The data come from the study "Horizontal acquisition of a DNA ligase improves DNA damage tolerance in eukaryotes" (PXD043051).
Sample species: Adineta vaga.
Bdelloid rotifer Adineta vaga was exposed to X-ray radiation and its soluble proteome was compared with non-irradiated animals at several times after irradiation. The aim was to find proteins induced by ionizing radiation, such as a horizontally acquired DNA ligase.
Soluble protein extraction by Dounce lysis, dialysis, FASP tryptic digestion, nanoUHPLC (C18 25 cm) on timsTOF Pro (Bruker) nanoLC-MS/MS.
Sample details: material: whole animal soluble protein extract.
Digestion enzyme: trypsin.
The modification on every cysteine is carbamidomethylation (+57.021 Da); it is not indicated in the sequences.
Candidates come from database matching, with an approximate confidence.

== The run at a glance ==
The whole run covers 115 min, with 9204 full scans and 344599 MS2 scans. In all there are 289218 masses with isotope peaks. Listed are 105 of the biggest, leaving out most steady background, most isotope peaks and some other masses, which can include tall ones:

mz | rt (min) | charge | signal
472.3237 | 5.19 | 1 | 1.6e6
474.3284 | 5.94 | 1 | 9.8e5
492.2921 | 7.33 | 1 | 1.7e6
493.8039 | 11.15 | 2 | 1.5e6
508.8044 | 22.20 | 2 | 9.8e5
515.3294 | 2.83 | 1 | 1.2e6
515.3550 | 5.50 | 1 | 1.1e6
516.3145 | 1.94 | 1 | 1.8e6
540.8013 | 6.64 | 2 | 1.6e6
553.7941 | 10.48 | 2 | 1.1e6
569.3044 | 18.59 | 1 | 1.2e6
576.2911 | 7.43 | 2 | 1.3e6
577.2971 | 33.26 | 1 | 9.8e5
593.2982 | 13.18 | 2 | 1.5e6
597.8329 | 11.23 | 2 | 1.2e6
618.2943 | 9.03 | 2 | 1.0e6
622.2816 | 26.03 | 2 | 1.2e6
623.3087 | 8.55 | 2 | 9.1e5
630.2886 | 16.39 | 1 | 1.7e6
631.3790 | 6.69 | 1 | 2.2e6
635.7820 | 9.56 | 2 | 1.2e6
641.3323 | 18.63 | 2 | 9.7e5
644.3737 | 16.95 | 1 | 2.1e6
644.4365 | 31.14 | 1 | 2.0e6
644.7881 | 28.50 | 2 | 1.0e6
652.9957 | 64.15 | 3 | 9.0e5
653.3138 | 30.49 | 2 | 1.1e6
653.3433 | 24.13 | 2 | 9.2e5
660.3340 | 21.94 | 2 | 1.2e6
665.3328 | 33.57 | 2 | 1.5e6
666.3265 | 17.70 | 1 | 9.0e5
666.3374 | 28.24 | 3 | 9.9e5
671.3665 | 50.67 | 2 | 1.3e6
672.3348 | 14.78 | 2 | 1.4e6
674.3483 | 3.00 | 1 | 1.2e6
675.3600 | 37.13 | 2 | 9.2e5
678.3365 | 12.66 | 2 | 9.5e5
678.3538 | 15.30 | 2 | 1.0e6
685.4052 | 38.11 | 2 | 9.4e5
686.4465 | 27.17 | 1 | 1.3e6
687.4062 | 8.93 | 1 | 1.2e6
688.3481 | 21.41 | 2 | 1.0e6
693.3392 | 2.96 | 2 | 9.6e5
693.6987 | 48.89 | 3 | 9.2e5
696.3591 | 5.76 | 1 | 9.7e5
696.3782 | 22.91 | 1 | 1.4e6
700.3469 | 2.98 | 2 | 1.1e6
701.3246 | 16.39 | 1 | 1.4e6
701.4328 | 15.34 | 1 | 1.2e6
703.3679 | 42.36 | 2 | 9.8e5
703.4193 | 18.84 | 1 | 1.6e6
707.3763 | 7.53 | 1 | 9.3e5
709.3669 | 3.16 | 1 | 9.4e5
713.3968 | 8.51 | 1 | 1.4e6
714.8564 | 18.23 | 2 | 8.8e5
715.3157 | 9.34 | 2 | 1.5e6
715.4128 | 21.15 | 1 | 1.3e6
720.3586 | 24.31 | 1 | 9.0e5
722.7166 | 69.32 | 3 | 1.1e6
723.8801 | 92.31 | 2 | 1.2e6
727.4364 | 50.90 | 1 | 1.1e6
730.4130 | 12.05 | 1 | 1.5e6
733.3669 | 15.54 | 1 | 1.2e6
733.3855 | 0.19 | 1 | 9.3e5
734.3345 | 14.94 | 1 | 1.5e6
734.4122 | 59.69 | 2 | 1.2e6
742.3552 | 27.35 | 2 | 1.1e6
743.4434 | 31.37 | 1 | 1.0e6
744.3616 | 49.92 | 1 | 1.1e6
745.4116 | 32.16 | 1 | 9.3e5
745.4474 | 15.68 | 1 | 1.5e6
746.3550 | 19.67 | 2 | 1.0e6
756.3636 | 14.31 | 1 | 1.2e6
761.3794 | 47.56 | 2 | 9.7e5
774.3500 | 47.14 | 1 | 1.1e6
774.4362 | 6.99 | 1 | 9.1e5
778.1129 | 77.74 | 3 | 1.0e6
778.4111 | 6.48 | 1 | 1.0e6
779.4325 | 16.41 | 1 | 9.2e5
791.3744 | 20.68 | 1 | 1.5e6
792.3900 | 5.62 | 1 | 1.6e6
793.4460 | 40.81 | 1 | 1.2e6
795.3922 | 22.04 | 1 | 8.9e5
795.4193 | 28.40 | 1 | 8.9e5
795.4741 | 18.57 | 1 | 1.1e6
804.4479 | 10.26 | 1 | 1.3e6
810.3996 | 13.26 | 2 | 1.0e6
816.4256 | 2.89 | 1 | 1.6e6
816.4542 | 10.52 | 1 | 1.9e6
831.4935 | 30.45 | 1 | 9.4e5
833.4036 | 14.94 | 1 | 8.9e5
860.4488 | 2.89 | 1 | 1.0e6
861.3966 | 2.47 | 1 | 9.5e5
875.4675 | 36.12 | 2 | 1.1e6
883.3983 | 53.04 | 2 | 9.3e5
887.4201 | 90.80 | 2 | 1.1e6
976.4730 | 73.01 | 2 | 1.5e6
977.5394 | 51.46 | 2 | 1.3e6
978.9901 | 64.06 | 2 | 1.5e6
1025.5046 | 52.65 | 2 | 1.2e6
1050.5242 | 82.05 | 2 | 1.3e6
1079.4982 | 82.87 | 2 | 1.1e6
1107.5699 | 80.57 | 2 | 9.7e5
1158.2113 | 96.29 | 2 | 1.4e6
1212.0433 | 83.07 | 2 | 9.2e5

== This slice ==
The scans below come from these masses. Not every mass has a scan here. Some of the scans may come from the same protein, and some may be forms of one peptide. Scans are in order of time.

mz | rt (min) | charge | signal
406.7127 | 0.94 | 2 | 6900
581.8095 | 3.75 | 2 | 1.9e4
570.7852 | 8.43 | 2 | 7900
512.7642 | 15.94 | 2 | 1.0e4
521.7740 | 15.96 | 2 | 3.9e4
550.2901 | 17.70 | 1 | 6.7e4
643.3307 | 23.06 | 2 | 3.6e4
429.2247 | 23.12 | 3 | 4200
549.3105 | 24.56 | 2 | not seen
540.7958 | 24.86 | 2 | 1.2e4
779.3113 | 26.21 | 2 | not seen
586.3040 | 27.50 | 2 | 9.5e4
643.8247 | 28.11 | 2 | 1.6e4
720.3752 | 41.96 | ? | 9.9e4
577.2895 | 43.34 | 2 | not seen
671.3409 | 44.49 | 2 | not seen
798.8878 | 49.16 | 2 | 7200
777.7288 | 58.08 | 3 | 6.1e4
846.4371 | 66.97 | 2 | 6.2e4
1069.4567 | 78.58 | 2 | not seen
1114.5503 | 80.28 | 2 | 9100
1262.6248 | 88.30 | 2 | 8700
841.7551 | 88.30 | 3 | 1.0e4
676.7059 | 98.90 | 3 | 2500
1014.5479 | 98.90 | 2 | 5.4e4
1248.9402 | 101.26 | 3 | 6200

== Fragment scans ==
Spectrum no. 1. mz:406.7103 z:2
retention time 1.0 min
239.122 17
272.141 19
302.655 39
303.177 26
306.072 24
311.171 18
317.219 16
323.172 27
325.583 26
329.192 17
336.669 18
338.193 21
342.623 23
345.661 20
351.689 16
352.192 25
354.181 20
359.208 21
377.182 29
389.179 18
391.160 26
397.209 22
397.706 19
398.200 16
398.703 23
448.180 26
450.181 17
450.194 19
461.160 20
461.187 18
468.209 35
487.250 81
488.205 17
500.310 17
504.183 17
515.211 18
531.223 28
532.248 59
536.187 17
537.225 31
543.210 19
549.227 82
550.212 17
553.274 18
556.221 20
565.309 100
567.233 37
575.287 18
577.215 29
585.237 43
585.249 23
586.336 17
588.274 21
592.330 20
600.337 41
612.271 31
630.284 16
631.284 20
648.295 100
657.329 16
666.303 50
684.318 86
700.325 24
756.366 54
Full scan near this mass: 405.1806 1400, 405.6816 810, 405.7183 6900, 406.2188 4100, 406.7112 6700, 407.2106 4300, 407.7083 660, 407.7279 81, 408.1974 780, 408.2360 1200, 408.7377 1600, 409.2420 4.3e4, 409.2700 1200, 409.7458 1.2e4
Fragment annotation: no assignments
Suggested sequence: no reliable match

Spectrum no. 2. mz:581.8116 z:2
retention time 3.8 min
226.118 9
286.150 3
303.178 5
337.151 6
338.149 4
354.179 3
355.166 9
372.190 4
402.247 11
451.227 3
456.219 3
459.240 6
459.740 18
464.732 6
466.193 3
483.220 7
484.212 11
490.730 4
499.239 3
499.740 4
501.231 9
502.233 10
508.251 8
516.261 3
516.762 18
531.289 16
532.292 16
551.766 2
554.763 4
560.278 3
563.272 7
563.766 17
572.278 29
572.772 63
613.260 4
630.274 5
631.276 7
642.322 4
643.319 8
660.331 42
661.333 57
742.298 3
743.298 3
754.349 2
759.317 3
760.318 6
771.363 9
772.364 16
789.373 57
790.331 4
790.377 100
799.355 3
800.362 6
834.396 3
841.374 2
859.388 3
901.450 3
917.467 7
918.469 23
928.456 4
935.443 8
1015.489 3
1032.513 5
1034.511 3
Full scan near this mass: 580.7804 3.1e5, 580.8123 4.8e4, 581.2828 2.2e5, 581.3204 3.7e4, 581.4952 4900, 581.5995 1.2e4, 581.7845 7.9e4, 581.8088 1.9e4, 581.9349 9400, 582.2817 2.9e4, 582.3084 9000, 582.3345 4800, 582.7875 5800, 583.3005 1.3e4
Fragment annotation: no assignments
Suggested sequence: no peptide assigned

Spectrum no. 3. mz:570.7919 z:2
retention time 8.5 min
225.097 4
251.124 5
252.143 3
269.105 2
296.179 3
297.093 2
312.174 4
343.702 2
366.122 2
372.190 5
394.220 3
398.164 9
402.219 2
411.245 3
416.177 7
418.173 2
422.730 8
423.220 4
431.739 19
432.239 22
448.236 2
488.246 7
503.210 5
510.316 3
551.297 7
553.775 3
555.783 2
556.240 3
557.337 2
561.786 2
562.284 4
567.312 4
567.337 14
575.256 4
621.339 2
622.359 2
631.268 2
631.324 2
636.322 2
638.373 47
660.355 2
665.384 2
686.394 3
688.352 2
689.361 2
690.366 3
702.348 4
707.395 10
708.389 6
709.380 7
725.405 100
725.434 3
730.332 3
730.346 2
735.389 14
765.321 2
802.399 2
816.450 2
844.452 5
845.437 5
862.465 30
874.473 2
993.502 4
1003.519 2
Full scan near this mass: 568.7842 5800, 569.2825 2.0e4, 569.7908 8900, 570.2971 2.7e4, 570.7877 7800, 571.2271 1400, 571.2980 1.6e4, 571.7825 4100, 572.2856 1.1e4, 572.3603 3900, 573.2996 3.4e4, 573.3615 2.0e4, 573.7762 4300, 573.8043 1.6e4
Fragment annotation:
y2: 312.174
y3: 411.245
y4: 510.316
y5: 567.337
y6: 638.373
y7: 725.405
y8: 862.465
y8++: 431.739
y9: 993.502
b3: 416.177
b4: 503.210
b6: 631.268
b7: 730.332
y3-NH3: 394.220
y6-NH3: 621.339
y7-H2O: 707.395
y7-NH3: 708.389
y8-H2O: 844.452
y8-NH3: 845.437
y8-H2O++: 422.730
y8-NH3++: 423.220
y9-H2O++: 488.246
b3-H2O: 398.164
b5-H2O: 556.240
a2: 251.124
prec-H2O++: 561.786
prec-NH3++: 562.284
int. HS: 225.097
int. MH: 269.105
Suggested sequence: FMHSAGVVHR (prob. 0.75); another sequence or form (prob. 0.25)

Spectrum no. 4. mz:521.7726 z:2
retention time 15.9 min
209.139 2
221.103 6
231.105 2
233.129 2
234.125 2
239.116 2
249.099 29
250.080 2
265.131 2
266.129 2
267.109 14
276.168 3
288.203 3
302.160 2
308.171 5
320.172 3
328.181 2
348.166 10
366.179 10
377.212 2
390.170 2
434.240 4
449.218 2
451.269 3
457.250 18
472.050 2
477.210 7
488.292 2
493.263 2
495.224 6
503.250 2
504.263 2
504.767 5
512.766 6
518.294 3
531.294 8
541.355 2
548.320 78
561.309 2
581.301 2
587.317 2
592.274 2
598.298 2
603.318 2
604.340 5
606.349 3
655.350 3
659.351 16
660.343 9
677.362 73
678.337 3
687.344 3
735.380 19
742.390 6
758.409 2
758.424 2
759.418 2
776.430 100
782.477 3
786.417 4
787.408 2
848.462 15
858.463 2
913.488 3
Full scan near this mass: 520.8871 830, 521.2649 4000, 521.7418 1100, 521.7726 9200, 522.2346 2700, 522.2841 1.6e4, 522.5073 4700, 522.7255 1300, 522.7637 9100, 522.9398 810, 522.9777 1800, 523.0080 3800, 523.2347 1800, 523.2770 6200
Fragment annotation:
y2: 288.203
y3: 451.269
y4: 548.320
y5: 677.362
y6: 776.430
y7: 913.488
y7++: 457.250
b2: 267.109
b3: 366.179
b4: 495.224
b5: 592.274
y3-NH3: 434.240
y4-NH3: 531.294
y5-H2O: 659.351
y5-NH3: 660.343
y6-H2O: 758.424
b2-H2O: 249.099
b3-H2O: 348.166
b4-H2O: 477.210
a2: 239.116
prec-H2O++: 512.766
int. EPY: 390.170
int. EPYI: 503.250
Suggested sequence: EHVEPYIR (prob. 0.80); EHVEPYLR (prob. 0.20)
The sequence fits with Ile and with Leu.

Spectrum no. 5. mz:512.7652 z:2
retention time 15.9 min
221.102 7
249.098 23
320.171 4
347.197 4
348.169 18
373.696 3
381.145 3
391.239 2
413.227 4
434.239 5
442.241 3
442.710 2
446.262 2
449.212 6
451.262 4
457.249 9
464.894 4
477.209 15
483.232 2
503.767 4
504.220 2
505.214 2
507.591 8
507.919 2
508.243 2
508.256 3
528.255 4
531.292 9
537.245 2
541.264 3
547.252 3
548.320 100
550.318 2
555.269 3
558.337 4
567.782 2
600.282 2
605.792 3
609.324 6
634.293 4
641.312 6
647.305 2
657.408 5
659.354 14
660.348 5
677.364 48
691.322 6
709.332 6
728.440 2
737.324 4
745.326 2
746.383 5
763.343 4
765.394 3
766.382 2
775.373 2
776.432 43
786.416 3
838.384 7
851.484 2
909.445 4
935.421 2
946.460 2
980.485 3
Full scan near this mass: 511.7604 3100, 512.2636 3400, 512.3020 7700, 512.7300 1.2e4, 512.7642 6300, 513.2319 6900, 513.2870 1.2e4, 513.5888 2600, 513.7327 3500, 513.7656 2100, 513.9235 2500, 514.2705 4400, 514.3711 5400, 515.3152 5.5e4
Fragment annotation:
y3: 451.262
y4: 548.320
y5: 677.364
y6: 776.432
y7++: 457.249
b2: 249.098
b3: 348.169
b4: 477.209
b6: 737.324
y3-NH3: 434.239
y4-NH3: 531.292
y5-H2O: 659.354
a2: 221.102
a3: 320.171
a4: 449.212
a6: 709.332
prec-H2O++: 503.767
Suggested sequence: [Glu->pyro-Glu]-EHVEPYIR (prob. 0.60); [Glu->pyro-Glu]-EHVEPYLR (prob. 0.25)
The sequence fits with Ile and with Leu.

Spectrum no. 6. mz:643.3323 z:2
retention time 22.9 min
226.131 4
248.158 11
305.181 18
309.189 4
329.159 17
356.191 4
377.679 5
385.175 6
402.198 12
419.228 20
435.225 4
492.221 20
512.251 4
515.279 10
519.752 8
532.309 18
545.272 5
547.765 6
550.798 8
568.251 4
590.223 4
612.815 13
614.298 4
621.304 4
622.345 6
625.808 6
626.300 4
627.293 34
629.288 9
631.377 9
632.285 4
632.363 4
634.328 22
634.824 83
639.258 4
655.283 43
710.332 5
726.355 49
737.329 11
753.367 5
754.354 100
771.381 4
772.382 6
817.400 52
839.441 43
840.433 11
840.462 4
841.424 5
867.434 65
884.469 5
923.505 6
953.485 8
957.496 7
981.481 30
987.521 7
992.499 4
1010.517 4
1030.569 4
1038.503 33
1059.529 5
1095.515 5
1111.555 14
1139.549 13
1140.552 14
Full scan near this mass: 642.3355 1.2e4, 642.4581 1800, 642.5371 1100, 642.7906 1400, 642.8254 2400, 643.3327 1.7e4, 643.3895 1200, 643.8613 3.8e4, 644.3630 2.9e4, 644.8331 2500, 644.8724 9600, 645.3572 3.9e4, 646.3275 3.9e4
Fragment annotation:
y2: 248.158
y3: 305.181
y4: 419.228
y5: 532.309
y6: 631.377
y8: 957.496
b3: 329.159
b4: 492.221
b5: 655.283
b6: 754.354
b6++: 377.679
b7: 867.434
b8: 981.481
b9: 1038.503
b9++: 519.752
b10: 1139.549
y4-NH3: 402.198
y5-NH3: 515.279
y10-H2O: 1111.555
b6-NH3: 737.329
a5: 627.293
a6: 726.355
a7: 839.441
a8: 953.485
prec-H2O++: 634.328
prec-NH3++: 634.824
b10 iso1: 1140.552
Suggested sequence: RGDYYVLNGTK (prob. 0.99)

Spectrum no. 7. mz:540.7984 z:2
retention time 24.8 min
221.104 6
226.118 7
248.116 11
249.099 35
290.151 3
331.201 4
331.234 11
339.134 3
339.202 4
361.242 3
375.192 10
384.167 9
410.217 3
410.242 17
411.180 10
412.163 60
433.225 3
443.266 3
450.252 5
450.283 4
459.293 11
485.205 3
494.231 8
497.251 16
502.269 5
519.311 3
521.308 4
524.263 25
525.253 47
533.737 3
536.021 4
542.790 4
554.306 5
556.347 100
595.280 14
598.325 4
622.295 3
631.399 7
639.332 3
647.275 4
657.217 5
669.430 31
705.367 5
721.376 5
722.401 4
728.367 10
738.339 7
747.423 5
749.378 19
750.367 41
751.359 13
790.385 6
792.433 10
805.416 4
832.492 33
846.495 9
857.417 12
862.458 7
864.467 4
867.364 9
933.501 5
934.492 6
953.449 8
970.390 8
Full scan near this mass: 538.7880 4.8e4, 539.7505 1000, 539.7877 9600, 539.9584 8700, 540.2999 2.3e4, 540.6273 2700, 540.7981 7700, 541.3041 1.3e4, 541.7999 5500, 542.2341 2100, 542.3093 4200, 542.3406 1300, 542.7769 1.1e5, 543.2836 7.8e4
Fragment annotation:
y3: 331.234
y4: 459.293
y5: 556.347
y6: 669.430
y7: 832.492
b2: 249.099
b3: 412.163
b4: 525.253
b5: 622.295
b6: 750.367
a2: 221.104
a3: 384.167
a4: 497.251
int. PQ: 226.118
int. LPQ: 339.202
int. PQLA: 410.242
int. YLPQ: 502.269
Suggested sequence: [Gln->pyro-Glu]-QHYLPQLAK (prob. 0.99)

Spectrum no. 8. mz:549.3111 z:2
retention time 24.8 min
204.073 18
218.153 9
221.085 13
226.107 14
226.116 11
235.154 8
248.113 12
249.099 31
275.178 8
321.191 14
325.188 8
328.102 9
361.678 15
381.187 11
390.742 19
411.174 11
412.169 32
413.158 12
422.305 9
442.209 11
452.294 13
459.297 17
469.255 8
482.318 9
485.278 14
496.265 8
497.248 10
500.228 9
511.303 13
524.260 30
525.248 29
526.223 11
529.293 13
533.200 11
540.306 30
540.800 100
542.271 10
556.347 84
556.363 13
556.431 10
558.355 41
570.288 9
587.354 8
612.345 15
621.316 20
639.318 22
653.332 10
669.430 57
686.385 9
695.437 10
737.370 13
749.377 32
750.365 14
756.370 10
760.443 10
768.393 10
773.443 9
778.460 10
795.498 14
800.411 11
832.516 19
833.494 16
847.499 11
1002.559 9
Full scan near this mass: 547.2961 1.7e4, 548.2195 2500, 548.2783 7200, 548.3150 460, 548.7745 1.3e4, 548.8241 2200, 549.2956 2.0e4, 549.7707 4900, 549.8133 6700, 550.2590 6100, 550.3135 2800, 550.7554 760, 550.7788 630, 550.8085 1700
Relative to scan 7, the neutral mass is about 17.03 Da heavier. The peaks in common include scan 7's y4, y5 and y6. Shifted by that mass: scan 7's b4 to 542.271, b5 to 639.318.
Fragment annotation:
y2: 218.153
y4: 459.297
y5: 556.347
y6: 669.430
y8++: 485.278
b4: 542.271
b5: 639.318
b2-H2O: 248.113
b2-NH3: 249.099
b3-H2O: 411.174
b3-NH3: 412.169
b4-H2O: 524.260
b4-NH3: 525.248
b5-H2O: 621.316
b6-H2O: 749.377
b6-NH3: 750.365
prec-H2O++: 540.306
prec-NH3++: 540.800
Suggested sequence: QHYLPQLAK (prob. 0.98)

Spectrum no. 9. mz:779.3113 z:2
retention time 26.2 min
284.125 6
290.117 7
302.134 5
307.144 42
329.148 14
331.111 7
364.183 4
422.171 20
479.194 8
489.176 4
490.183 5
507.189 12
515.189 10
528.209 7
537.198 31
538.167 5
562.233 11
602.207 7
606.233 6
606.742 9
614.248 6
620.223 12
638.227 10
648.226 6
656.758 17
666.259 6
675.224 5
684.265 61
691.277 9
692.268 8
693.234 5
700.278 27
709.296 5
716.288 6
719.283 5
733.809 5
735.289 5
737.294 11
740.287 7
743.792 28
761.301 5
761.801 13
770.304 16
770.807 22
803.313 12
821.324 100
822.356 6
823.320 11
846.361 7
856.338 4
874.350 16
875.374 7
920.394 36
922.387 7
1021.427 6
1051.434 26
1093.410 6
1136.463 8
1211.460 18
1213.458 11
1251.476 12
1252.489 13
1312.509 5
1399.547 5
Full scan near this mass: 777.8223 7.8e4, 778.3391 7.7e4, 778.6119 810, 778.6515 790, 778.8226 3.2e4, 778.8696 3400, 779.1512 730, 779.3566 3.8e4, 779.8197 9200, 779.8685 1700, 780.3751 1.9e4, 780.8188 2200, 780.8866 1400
Fragment annotation:
y2: 307.144
y3: 422.171
y4: 537.198
y5: 684.265
y6: 821.324
y7: 920.394
y8: 1051.434
y9: 1211.460
y9++: 606.233
y10: 1312.509
y10++: 656.758
y11: 1399.547
y11++: 700.278
y12++: 743.792
b5: 507.189
b6: 638.227
b7: 737.294
b8: 874.350
b9: 1021.427
b10: 1136.463
b11: 1251.476
y2-NH3: 290.117
y5-H2O: 666.259
y6-H2O: 803.313
y11-H2O++: 691.277
b4-H2O: 329.148
b5-H2O: 489.176
b6-H2O: 620.223
b7-H2O: 719.283
b8-H2O: 856.338
a5: 479.194
a7: 709.296
a8: 846.361
prec-H2O++: 770.304
prec-NH3++: 770.807
int. HFDD: 515.189
int. CMVH: 528.209
b11 iso1: 1252.489
Suggested sequence: ASSTCMVHFDDCK (prob. 0.99)

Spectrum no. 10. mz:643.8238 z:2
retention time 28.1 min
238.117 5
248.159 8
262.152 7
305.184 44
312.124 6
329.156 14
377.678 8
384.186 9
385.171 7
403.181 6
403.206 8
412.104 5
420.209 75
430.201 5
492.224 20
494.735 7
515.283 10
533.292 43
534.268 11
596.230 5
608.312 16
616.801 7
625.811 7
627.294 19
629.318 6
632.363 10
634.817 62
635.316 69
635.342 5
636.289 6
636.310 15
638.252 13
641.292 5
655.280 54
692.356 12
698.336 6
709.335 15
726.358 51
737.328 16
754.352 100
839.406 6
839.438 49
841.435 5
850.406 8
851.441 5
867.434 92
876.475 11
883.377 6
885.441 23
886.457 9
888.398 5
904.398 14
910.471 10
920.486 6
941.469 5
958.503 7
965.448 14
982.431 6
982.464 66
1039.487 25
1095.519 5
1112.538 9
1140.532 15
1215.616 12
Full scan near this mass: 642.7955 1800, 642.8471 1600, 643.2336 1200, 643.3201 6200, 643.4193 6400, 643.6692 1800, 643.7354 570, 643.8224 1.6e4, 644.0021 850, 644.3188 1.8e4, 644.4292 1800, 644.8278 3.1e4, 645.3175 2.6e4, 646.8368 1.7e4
Against scan 6, the neutral mass is about 0.98 Da heavier. Shared peaks include that scan's b3, b4, b5, b6, b6++, b7, y2 and y3. Moved by the same mass: that scan's b8 to 982.464, b9 to 1039.487, b10 to 1140.532, y4 to 420.209, y5 to 533.292.
Fragment annotation:
y2: 248.159
y3: 305.184
y4: 420.209
y5: 533.292
y6: 632.363
y8: 958.503
b3: 329.156
b4: 492.224
b5: 655.280
b6: 754.352
b6++: 377.678
b7: 867.434
b8: 982.464
b9: 1039.487
b10: 1140.532
y4-NH3: 403.181
y5-H2O: 515.283
y8-NH3: 941.469
y10-H2O: 1112.538
b3-NH3: 312.124
b5-NH3: 638.252
b6-NH3: 737.328
b7-NH3: 850.406
b8-NH3: 965.448
a6: 726.358
a7: 839.438
prec-H2O++: 634.817
prec-NH3++: 635.316
Suggested sequence: RGDYYVLN[Deamidated]GTK (prob. 0.99)

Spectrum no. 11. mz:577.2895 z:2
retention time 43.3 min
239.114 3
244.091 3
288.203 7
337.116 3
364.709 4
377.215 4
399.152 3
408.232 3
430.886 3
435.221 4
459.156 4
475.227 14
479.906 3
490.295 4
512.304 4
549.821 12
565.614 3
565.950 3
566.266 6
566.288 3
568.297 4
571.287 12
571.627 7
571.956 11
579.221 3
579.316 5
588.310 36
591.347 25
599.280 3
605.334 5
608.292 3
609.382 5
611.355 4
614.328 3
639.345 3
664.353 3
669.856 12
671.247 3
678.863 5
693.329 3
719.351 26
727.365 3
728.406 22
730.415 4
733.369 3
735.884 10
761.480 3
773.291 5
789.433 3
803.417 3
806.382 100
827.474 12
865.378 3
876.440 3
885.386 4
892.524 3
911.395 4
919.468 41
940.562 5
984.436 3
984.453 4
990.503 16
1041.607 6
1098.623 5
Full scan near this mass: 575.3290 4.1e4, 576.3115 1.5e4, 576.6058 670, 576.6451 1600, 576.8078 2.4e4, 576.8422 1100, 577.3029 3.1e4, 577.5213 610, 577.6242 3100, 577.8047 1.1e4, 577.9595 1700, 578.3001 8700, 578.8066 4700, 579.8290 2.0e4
Fragment annotation:
y4: 475.227
y5: 588.310
y6: 719.351
y7: 806.382
y8: 919.468
y9: 990.503
b4: 435.221
b5: 566.266
y5-NH3: 571.287
int. NE: 244.091
Suggested sequence: YAISMLNEGR (prob. 0.99)

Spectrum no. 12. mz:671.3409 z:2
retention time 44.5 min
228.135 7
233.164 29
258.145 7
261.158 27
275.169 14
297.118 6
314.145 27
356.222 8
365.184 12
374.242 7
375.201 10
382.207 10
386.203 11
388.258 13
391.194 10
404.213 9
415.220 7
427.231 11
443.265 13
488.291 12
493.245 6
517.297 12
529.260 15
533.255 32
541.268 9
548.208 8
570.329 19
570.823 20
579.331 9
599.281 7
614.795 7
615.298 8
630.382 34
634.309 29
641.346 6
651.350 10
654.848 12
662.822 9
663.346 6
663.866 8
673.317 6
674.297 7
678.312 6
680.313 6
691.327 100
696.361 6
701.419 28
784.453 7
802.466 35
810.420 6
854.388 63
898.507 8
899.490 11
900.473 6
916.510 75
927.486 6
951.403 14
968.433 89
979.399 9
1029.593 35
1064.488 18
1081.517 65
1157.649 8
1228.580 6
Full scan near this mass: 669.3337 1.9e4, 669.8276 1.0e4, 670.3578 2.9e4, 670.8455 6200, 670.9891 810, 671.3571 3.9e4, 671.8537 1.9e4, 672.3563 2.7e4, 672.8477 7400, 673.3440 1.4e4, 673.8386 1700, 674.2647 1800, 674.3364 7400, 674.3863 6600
Fragment annotation:
y2: 275.169
y3: 404.213
y4: 533.255
y5: 634.309
y6: 691.327
y7: 854.388
y8: 968.433
y9: 1081.517
y9++: 541.268
y10: 1228.580
y10++: 614.795
b2: 261.158
b3: 374.242
b4: 488.291
b5: 651.350
y2-NH3: 258.145
y3-H2O: 386.203
y6-H2O: 673.317
y6-NH3: 674.297
y8-NH3: 951.403
y9-NH3: 1064.488
a2: 233.164
prec-NH3++: 662.822
int. LN: 228.135
int. FLN: 375.201
y10++ iso1: 615.298
Suggested sequence: LFLNYGTEEQK (prob. 0.99)

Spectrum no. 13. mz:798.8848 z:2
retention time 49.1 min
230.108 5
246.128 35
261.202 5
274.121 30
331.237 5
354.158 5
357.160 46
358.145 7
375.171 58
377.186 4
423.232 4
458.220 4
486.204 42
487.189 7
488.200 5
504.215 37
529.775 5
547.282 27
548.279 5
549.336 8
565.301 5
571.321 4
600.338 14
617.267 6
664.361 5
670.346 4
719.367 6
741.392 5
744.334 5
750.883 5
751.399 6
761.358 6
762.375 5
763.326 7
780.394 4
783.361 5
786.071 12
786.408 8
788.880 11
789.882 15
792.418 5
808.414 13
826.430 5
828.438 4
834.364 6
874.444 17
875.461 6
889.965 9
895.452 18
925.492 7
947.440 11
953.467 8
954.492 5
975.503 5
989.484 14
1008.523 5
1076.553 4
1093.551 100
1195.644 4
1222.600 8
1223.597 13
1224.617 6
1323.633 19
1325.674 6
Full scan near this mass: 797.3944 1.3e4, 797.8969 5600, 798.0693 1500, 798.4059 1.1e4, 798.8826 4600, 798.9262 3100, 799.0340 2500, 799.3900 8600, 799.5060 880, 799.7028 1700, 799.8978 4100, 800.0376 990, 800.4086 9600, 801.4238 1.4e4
Fragment annotation:
y3: 331.237
y5: 549.336
y6: 664.361
y7: 751.399
y8: 808.414
y9: 895.452
y11: 1093.551
y11++: 547.282
y12: 1222.600
y13: 1323.633
b2: 274.121
b3: 375.171
b4: 504.215
b3-H2O: 357.160
b4-H2O: 486.204
a2: 246.128
prec-H2O++: 789.882
Suggested sequence: CLTEPTSGSDAFALK (prob. 0.99)

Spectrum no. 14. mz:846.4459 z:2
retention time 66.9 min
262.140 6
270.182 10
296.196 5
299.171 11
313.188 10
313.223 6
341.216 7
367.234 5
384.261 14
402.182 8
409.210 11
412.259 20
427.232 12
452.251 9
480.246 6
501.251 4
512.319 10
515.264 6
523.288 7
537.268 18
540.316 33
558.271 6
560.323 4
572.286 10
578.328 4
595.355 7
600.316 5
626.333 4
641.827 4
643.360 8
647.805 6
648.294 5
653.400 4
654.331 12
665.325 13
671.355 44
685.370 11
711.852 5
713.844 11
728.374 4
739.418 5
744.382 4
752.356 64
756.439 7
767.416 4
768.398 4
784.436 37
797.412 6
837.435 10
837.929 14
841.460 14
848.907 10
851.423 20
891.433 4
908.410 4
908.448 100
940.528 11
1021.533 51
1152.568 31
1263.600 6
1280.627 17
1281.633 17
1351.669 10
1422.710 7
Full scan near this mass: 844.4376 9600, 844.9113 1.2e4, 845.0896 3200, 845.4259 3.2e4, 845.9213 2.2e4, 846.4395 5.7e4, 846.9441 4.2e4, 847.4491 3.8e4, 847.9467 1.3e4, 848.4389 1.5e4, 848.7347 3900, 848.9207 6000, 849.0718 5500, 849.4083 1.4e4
Fragment annotation:
y2: 262.140
y3: 409.210
y4: 480.246
y5: 537.268
y6: 665.325
y7: 752.356
y8: 851.423
y9: 908.448
b7: 685.370
b8: 784.436
b9: 841.460
b10: 940.528
y6-NH3: 648.294
b8-NH3: 767.416
a8: 756.439
prec-H2O++: 837.435
prec-NH3++: 837.929
int. GIAA: 313.188
int. AAQM: 402.182
Suggested sequence: IGIAAQMVGVSQGAFDK (prob. 0.99)

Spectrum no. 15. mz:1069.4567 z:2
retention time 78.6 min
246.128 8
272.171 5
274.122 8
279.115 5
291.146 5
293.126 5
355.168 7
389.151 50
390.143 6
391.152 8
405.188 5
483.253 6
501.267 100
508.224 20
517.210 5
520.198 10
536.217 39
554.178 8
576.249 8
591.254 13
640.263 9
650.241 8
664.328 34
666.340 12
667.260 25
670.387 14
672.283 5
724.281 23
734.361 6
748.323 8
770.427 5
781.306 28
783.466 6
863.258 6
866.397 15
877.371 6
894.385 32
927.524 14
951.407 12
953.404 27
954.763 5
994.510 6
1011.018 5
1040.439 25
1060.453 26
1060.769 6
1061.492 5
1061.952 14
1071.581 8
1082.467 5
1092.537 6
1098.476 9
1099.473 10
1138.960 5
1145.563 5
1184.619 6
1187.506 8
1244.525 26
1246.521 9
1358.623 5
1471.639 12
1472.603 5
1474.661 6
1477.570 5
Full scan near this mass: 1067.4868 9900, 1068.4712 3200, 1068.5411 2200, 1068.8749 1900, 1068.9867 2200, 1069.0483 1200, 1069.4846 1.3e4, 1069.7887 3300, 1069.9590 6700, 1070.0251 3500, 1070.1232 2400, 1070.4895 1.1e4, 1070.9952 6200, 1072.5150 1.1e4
Fragment annotation: no assignments
Suggested sequence: unknown

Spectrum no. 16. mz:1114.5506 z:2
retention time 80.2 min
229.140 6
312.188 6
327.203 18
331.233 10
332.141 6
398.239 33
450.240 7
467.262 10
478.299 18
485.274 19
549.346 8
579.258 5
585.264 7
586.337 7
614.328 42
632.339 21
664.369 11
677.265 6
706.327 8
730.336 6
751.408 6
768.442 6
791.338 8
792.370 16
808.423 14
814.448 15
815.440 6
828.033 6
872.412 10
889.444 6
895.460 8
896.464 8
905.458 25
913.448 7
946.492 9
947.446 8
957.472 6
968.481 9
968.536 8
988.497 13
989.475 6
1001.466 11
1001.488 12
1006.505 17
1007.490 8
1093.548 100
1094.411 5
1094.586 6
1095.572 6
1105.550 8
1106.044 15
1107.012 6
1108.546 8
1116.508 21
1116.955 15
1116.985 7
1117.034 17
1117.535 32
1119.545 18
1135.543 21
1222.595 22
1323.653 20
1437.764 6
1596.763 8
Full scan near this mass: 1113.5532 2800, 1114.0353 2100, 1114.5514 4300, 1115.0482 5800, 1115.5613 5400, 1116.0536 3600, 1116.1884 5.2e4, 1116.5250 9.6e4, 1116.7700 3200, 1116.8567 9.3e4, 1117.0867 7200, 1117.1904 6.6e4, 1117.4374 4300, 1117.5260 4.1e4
Relative to scan 13, this peptide measures about 631.33 Da heavier. Recurring here: that scan's y5, y6, y7, y8, y9, y11, y12 and y13. Shifted by that mass: scan 13's b2 to 905.458 (b8 here), b3 to 1006.505 (b9 here), b4 to 1135.543 (b10 here).
Fragment annotation:
y3: 331.233
y4: 478.299
y5: 549.346
y6: 664.369
y7: 751.408
y8: 808.423
y9: 895.460
y11: 1093.548
y12: 1222.595
y13: 1323.653
y15: 1596.763
y16++: 872.412
b3: 327.203
b4: 398.239
b5: 485.274
b6: 632.339
b7: 792.370
b8: 905.458
b9: 1006.505
b10: 1135.543
b5-H2O: 467.262
b6-H2O: 614.328
b9-H2O: 988.497
b9-NH3: 989.475
b10-H2O: 1117.535
prec-H2O++: 1105.550
prec-NH3++: 1106.044
y9 iso1: 896.464
Suggested sequence: NLVASFCLTEPTSGSDAFALK (prob. 0.99)

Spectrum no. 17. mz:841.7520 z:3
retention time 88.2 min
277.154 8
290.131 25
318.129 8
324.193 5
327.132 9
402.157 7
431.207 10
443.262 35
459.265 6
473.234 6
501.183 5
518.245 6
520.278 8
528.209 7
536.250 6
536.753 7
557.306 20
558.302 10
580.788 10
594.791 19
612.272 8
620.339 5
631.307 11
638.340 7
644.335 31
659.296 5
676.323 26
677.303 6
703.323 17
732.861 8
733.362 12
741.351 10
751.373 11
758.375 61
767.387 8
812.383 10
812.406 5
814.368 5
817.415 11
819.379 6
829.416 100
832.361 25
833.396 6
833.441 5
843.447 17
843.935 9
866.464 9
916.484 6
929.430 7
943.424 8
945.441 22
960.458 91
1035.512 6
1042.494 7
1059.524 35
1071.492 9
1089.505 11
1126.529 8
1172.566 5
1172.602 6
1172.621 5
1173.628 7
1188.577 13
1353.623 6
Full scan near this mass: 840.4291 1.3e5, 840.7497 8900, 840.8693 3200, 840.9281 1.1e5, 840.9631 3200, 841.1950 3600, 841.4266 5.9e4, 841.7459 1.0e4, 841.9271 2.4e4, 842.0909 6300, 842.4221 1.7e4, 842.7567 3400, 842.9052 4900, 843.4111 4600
Fragment annotation:
y7: 758.375
y8: 829.416
y9: 960.458
y10: 1059.524
y11: 1172.602
b2: 318.129
b3: 431.207
b4: 518.245
b6: 703.323
b7: 832.361
b8: 945.441
b10: 1089.505
b11: 1188.577
y6-NH3: 644.335
y7-NH3: 741.351
y8-NH3: 812.383
y9-NH3: 943.424
y10-NH3: 1042.494
b7-H2O: 814.368
b10-H2O: 1071.492
a2: 290.131
int. YL: 277.154
Suggested sequence: MWISNAEISGVYLVMAN[Ammonia-loss]SNP[Oxidation]TVK (prob. 0.75); another sequence or form (prob. 0.25)

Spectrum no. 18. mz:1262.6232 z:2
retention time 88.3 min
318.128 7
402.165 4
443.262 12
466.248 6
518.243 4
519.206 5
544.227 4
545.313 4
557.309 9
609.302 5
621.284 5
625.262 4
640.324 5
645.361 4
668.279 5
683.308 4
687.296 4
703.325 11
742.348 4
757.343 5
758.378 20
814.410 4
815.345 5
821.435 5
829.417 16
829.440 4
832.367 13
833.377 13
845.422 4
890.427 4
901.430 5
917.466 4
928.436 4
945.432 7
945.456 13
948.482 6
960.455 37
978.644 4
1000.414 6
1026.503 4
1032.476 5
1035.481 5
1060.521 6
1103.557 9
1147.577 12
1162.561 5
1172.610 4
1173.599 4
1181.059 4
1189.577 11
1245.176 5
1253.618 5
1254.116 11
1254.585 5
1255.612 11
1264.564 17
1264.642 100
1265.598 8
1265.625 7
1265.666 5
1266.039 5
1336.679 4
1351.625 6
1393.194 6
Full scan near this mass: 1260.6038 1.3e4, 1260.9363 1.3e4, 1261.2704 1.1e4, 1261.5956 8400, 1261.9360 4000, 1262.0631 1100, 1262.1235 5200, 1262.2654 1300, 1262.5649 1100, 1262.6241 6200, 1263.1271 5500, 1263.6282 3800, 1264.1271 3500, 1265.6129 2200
Fragment annotation:
y6: 645.361
y12: 1336.679
b2: 318.128
b4: 518.243
b6: 703.325
b7: 832.367
b8: 945.456
b9: 1032.476
b12: 1351.625
b7-NH3: 815.345
b8-NH3: 928.436
prec-H2O++: 1253.618
prec-NH3++: 1254.116
b7 iso1: 833.377
Suggested sequence: MWISNAEISGVYLVMANSNPTVK (prob. 0.90)

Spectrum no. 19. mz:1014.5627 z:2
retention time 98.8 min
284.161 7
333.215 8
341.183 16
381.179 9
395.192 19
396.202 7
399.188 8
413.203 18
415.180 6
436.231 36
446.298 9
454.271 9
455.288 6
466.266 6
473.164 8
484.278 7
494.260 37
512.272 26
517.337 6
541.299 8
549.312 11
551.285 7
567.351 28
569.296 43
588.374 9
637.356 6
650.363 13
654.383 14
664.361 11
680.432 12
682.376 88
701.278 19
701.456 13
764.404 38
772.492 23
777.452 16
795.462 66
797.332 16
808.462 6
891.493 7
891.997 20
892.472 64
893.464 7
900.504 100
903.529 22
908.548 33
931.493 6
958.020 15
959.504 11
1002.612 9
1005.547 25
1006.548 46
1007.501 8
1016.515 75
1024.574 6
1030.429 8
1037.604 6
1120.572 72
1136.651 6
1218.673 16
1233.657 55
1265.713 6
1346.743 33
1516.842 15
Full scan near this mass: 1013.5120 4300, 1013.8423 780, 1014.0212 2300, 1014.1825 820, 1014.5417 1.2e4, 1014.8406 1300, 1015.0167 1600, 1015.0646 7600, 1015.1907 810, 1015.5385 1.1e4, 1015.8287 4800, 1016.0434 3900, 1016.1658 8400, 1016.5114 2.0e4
Fragment annotation:
y3: 436.231
y4: 549.312
y5: 650.363
y6: 764.404
y7: 892.472
y8: 1005.547
y9: 1120.572
y10: 1233.657
y11: 1346.743
y13: 1516.842
y14++: 808.462
y16++: 900.504
y17++: 958.020
b4: 413.203
b5: 512.272
b6: 569.296
b7: 682.376
b8: 795.462
b9: 908.548
b11: 1136.651
y16-H2O++: 891.493
y16-NH3++: 891.997
b4-H2O: 395.192
b5-H2O: 494.260
b6-H2O: 551.285
b7-H2O: 664.361
b8-H2O: 777.452
a5: 484.278
a6: 541.299
a7: 654.383
int. PSV: 284.161
int. PSVG: 341.183
int. DPSV: 399.188
int. LLLD: 455.288
int. PSVGLL: 567.351
Suggested sequence: IDPSVGLLLDLQNTLFNR (prob. 0.99)

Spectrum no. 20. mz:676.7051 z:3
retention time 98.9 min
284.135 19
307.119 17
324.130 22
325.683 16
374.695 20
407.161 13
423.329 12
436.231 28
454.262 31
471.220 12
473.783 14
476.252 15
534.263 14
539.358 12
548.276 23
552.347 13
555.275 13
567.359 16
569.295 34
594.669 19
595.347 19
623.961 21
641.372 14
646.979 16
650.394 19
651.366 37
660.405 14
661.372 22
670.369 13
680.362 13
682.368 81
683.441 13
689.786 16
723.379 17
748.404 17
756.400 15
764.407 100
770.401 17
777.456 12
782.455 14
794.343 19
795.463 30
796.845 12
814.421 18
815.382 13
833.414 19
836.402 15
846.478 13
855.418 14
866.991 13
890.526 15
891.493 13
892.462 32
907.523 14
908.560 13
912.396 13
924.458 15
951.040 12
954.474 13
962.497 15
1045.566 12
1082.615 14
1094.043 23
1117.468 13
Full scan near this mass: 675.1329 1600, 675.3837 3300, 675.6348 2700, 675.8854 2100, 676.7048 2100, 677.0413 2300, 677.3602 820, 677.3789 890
Same neutral mass as scan 19, in a different charge state and at about the same time. Recurring here: scan 19's b6, b7, b8, b9, y3, y6 and y7.
Fragment annotation:
y3: 436.231
y5++: 325.683
y6: 764.407
y7: 892.462
b6: 569.295
b7: 682.368
b8: 795.463
b9: 908.560
y16-H2O++: 891.493
b8-H2O: 777.456
b9-H2O: 890.526
int. DLQN: 471.220
int. NTLF: 476.252
Suggested sequence: IDPSVGLLLDLQNTLFNR (prob. 0.90)

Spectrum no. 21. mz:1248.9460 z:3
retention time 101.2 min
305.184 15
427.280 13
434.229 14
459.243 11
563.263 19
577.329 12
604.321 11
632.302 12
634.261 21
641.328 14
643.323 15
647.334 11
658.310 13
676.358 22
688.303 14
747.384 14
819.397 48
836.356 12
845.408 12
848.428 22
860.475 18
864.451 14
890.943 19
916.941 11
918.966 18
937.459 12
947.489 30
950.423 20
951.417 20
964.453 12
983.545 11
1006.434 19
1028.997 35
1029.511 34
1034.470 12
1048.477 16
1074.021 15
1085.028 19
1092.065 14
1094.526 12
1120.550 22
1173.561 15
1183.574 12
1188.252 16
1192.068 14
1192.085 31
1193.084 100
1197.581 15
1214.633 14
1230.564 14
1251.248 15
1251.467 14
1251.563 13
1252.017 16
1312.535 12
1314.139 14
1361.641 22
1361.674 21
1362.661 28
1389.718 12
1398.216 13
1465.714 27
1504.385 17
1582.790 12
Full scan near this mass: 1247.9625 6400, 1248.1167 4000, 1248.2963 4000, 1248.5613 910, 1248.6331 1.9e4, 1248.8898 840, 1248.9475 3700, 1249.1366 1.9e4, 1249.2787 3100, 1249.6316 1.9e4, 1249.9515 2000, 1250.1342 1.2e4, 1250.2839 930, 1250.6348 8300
Fragment annotation: no assignments
Suggested sequence: none found

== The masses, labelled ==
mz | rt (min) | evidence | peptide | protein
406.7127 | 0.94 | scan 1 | unassigned | -
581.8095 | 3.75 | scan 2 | unassigned | -
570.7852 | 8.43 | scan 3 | FMHSAGVVHR (uncertain) | -
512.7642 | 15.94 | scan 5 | [Glu->pyro-Glu]-EHVEPYIR (I or L uncertain) | Short/branched chain specific acyl-CoA dehydrogenase, mitochondrial (A0A814NEY7)
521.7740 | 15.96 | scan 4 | EHVEPYIR (I or L uncertain) | Short/branched chain specific acyl-CoA dehydrogenase, mitochondrial (A0A814NEY7)
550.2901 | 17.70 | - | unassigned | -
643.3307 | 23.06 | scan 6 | RGDYYVLNGTK | Short/branched chain specific acyl-CoA dehydrogenase, mitochondrial (A0A814NEY7)
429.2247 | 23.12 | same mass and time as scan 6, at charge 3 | RGDYYVLNGTK | Short/branched chain specific acyl-CoA dehydrogenase, mitochondrial (A0A814NEY7)
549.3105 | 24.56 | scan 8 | QHYLPQLAK | Short/branched chain specific acyl-CoA dehydrogenase, mitochondrial (A0A814NEY7)
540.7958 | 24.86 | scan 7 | [Gln->pyro-Glu]-QHYLPQLAK | Short/branched chain specific acyl-CoA dehydrogenase, mitochondrial (A0A814NEY7)
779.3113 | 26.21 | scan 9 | ASSTCMVHFDDCK | Short/branched chain specific acyl-CoA dehydrogenase, mitochondrial (A0A814NEY7)
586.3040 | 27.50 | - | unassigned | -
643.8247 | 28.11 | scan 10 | RGDYYVLN[Deamidated]GTK | Short/branched chain specific acyl-CoA dehydrogenase, mitochondrial (A0A814NEY7)
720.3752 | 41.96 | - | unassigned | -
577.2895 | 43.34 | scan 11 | YAISMLNEGR | Short/branched chain specific acyl-CoA dehydrogenase, mitochondrial (A0A814NEY7)
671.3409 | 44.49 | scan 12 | LFLNYGTEEQK | Short/branched chain specific acyl-CoA dehydrogenase, mitochondrial (A0A814NEY7)
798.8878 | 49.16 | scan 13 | CLTEPTSGSDAFALK | Short/branched chain specific acyl-CoA dehydrogenase, mitochondrial (A0A814NEY7)
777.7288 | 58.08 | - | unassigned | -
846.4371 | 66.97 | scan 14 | IGIAAQMVGVSQGAFDK | Short/branched chain specific acyl-CoA dehydrogenase, mitochondrial (A0A814NEY7)
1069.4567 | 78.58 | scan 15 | unassigned | -
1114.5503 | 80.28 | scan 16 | NLVASFCLTEPTSGSDAFALK | Short/branched chain specific acyl-CoA dehydrogenase, mitochondrial (A0A814NEY7)
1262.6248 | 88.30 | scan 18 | MWISNAEISGVYLVMANSNPTVK | Short/branched chain specific acyl-CoA dehydrogenase, mitochondrial (A0A814NEY7)
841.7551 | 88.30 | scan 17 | MWISNAEISGVYLVMAN[Ammonia-loss]SNP[Oxidation]TVK (uncertain) | Short/branched chain specific acyl-CoA dehydrogenase, mitochondrial (A0A814NEY7), if the peptide is right
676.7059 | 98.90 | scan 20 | IDPSVGLLLDLQNTLFNR | Short/branched chain specific acyl-CoA dehydrogenase, mitochondrial (A0A814NEY7)
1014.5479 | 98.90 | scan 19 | IDPSVGLLLDLQNTLFNR | Short/branched chain specific acyl-CoA dehydrogenase, mitochondrial (A0A814NEY7)
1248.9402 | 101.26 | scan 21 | unassigned | -

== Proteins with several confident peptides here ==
- Scans 4, 5, 6, 7, 8, 9, 10, 11, 12, 13, 14, 16, 18, 19 and 20: 11 peptides of Short/branched chain specific acyl-CoA dehydrogenase, mitochondrial (EDS130_LOCUS19562, A0A814NEY7, Adineta ricciae). These scans cover residues 58-65, 184-242, 248-281, 310-322 and 338-364 of its 534 residues. Scan 17 may belong here too.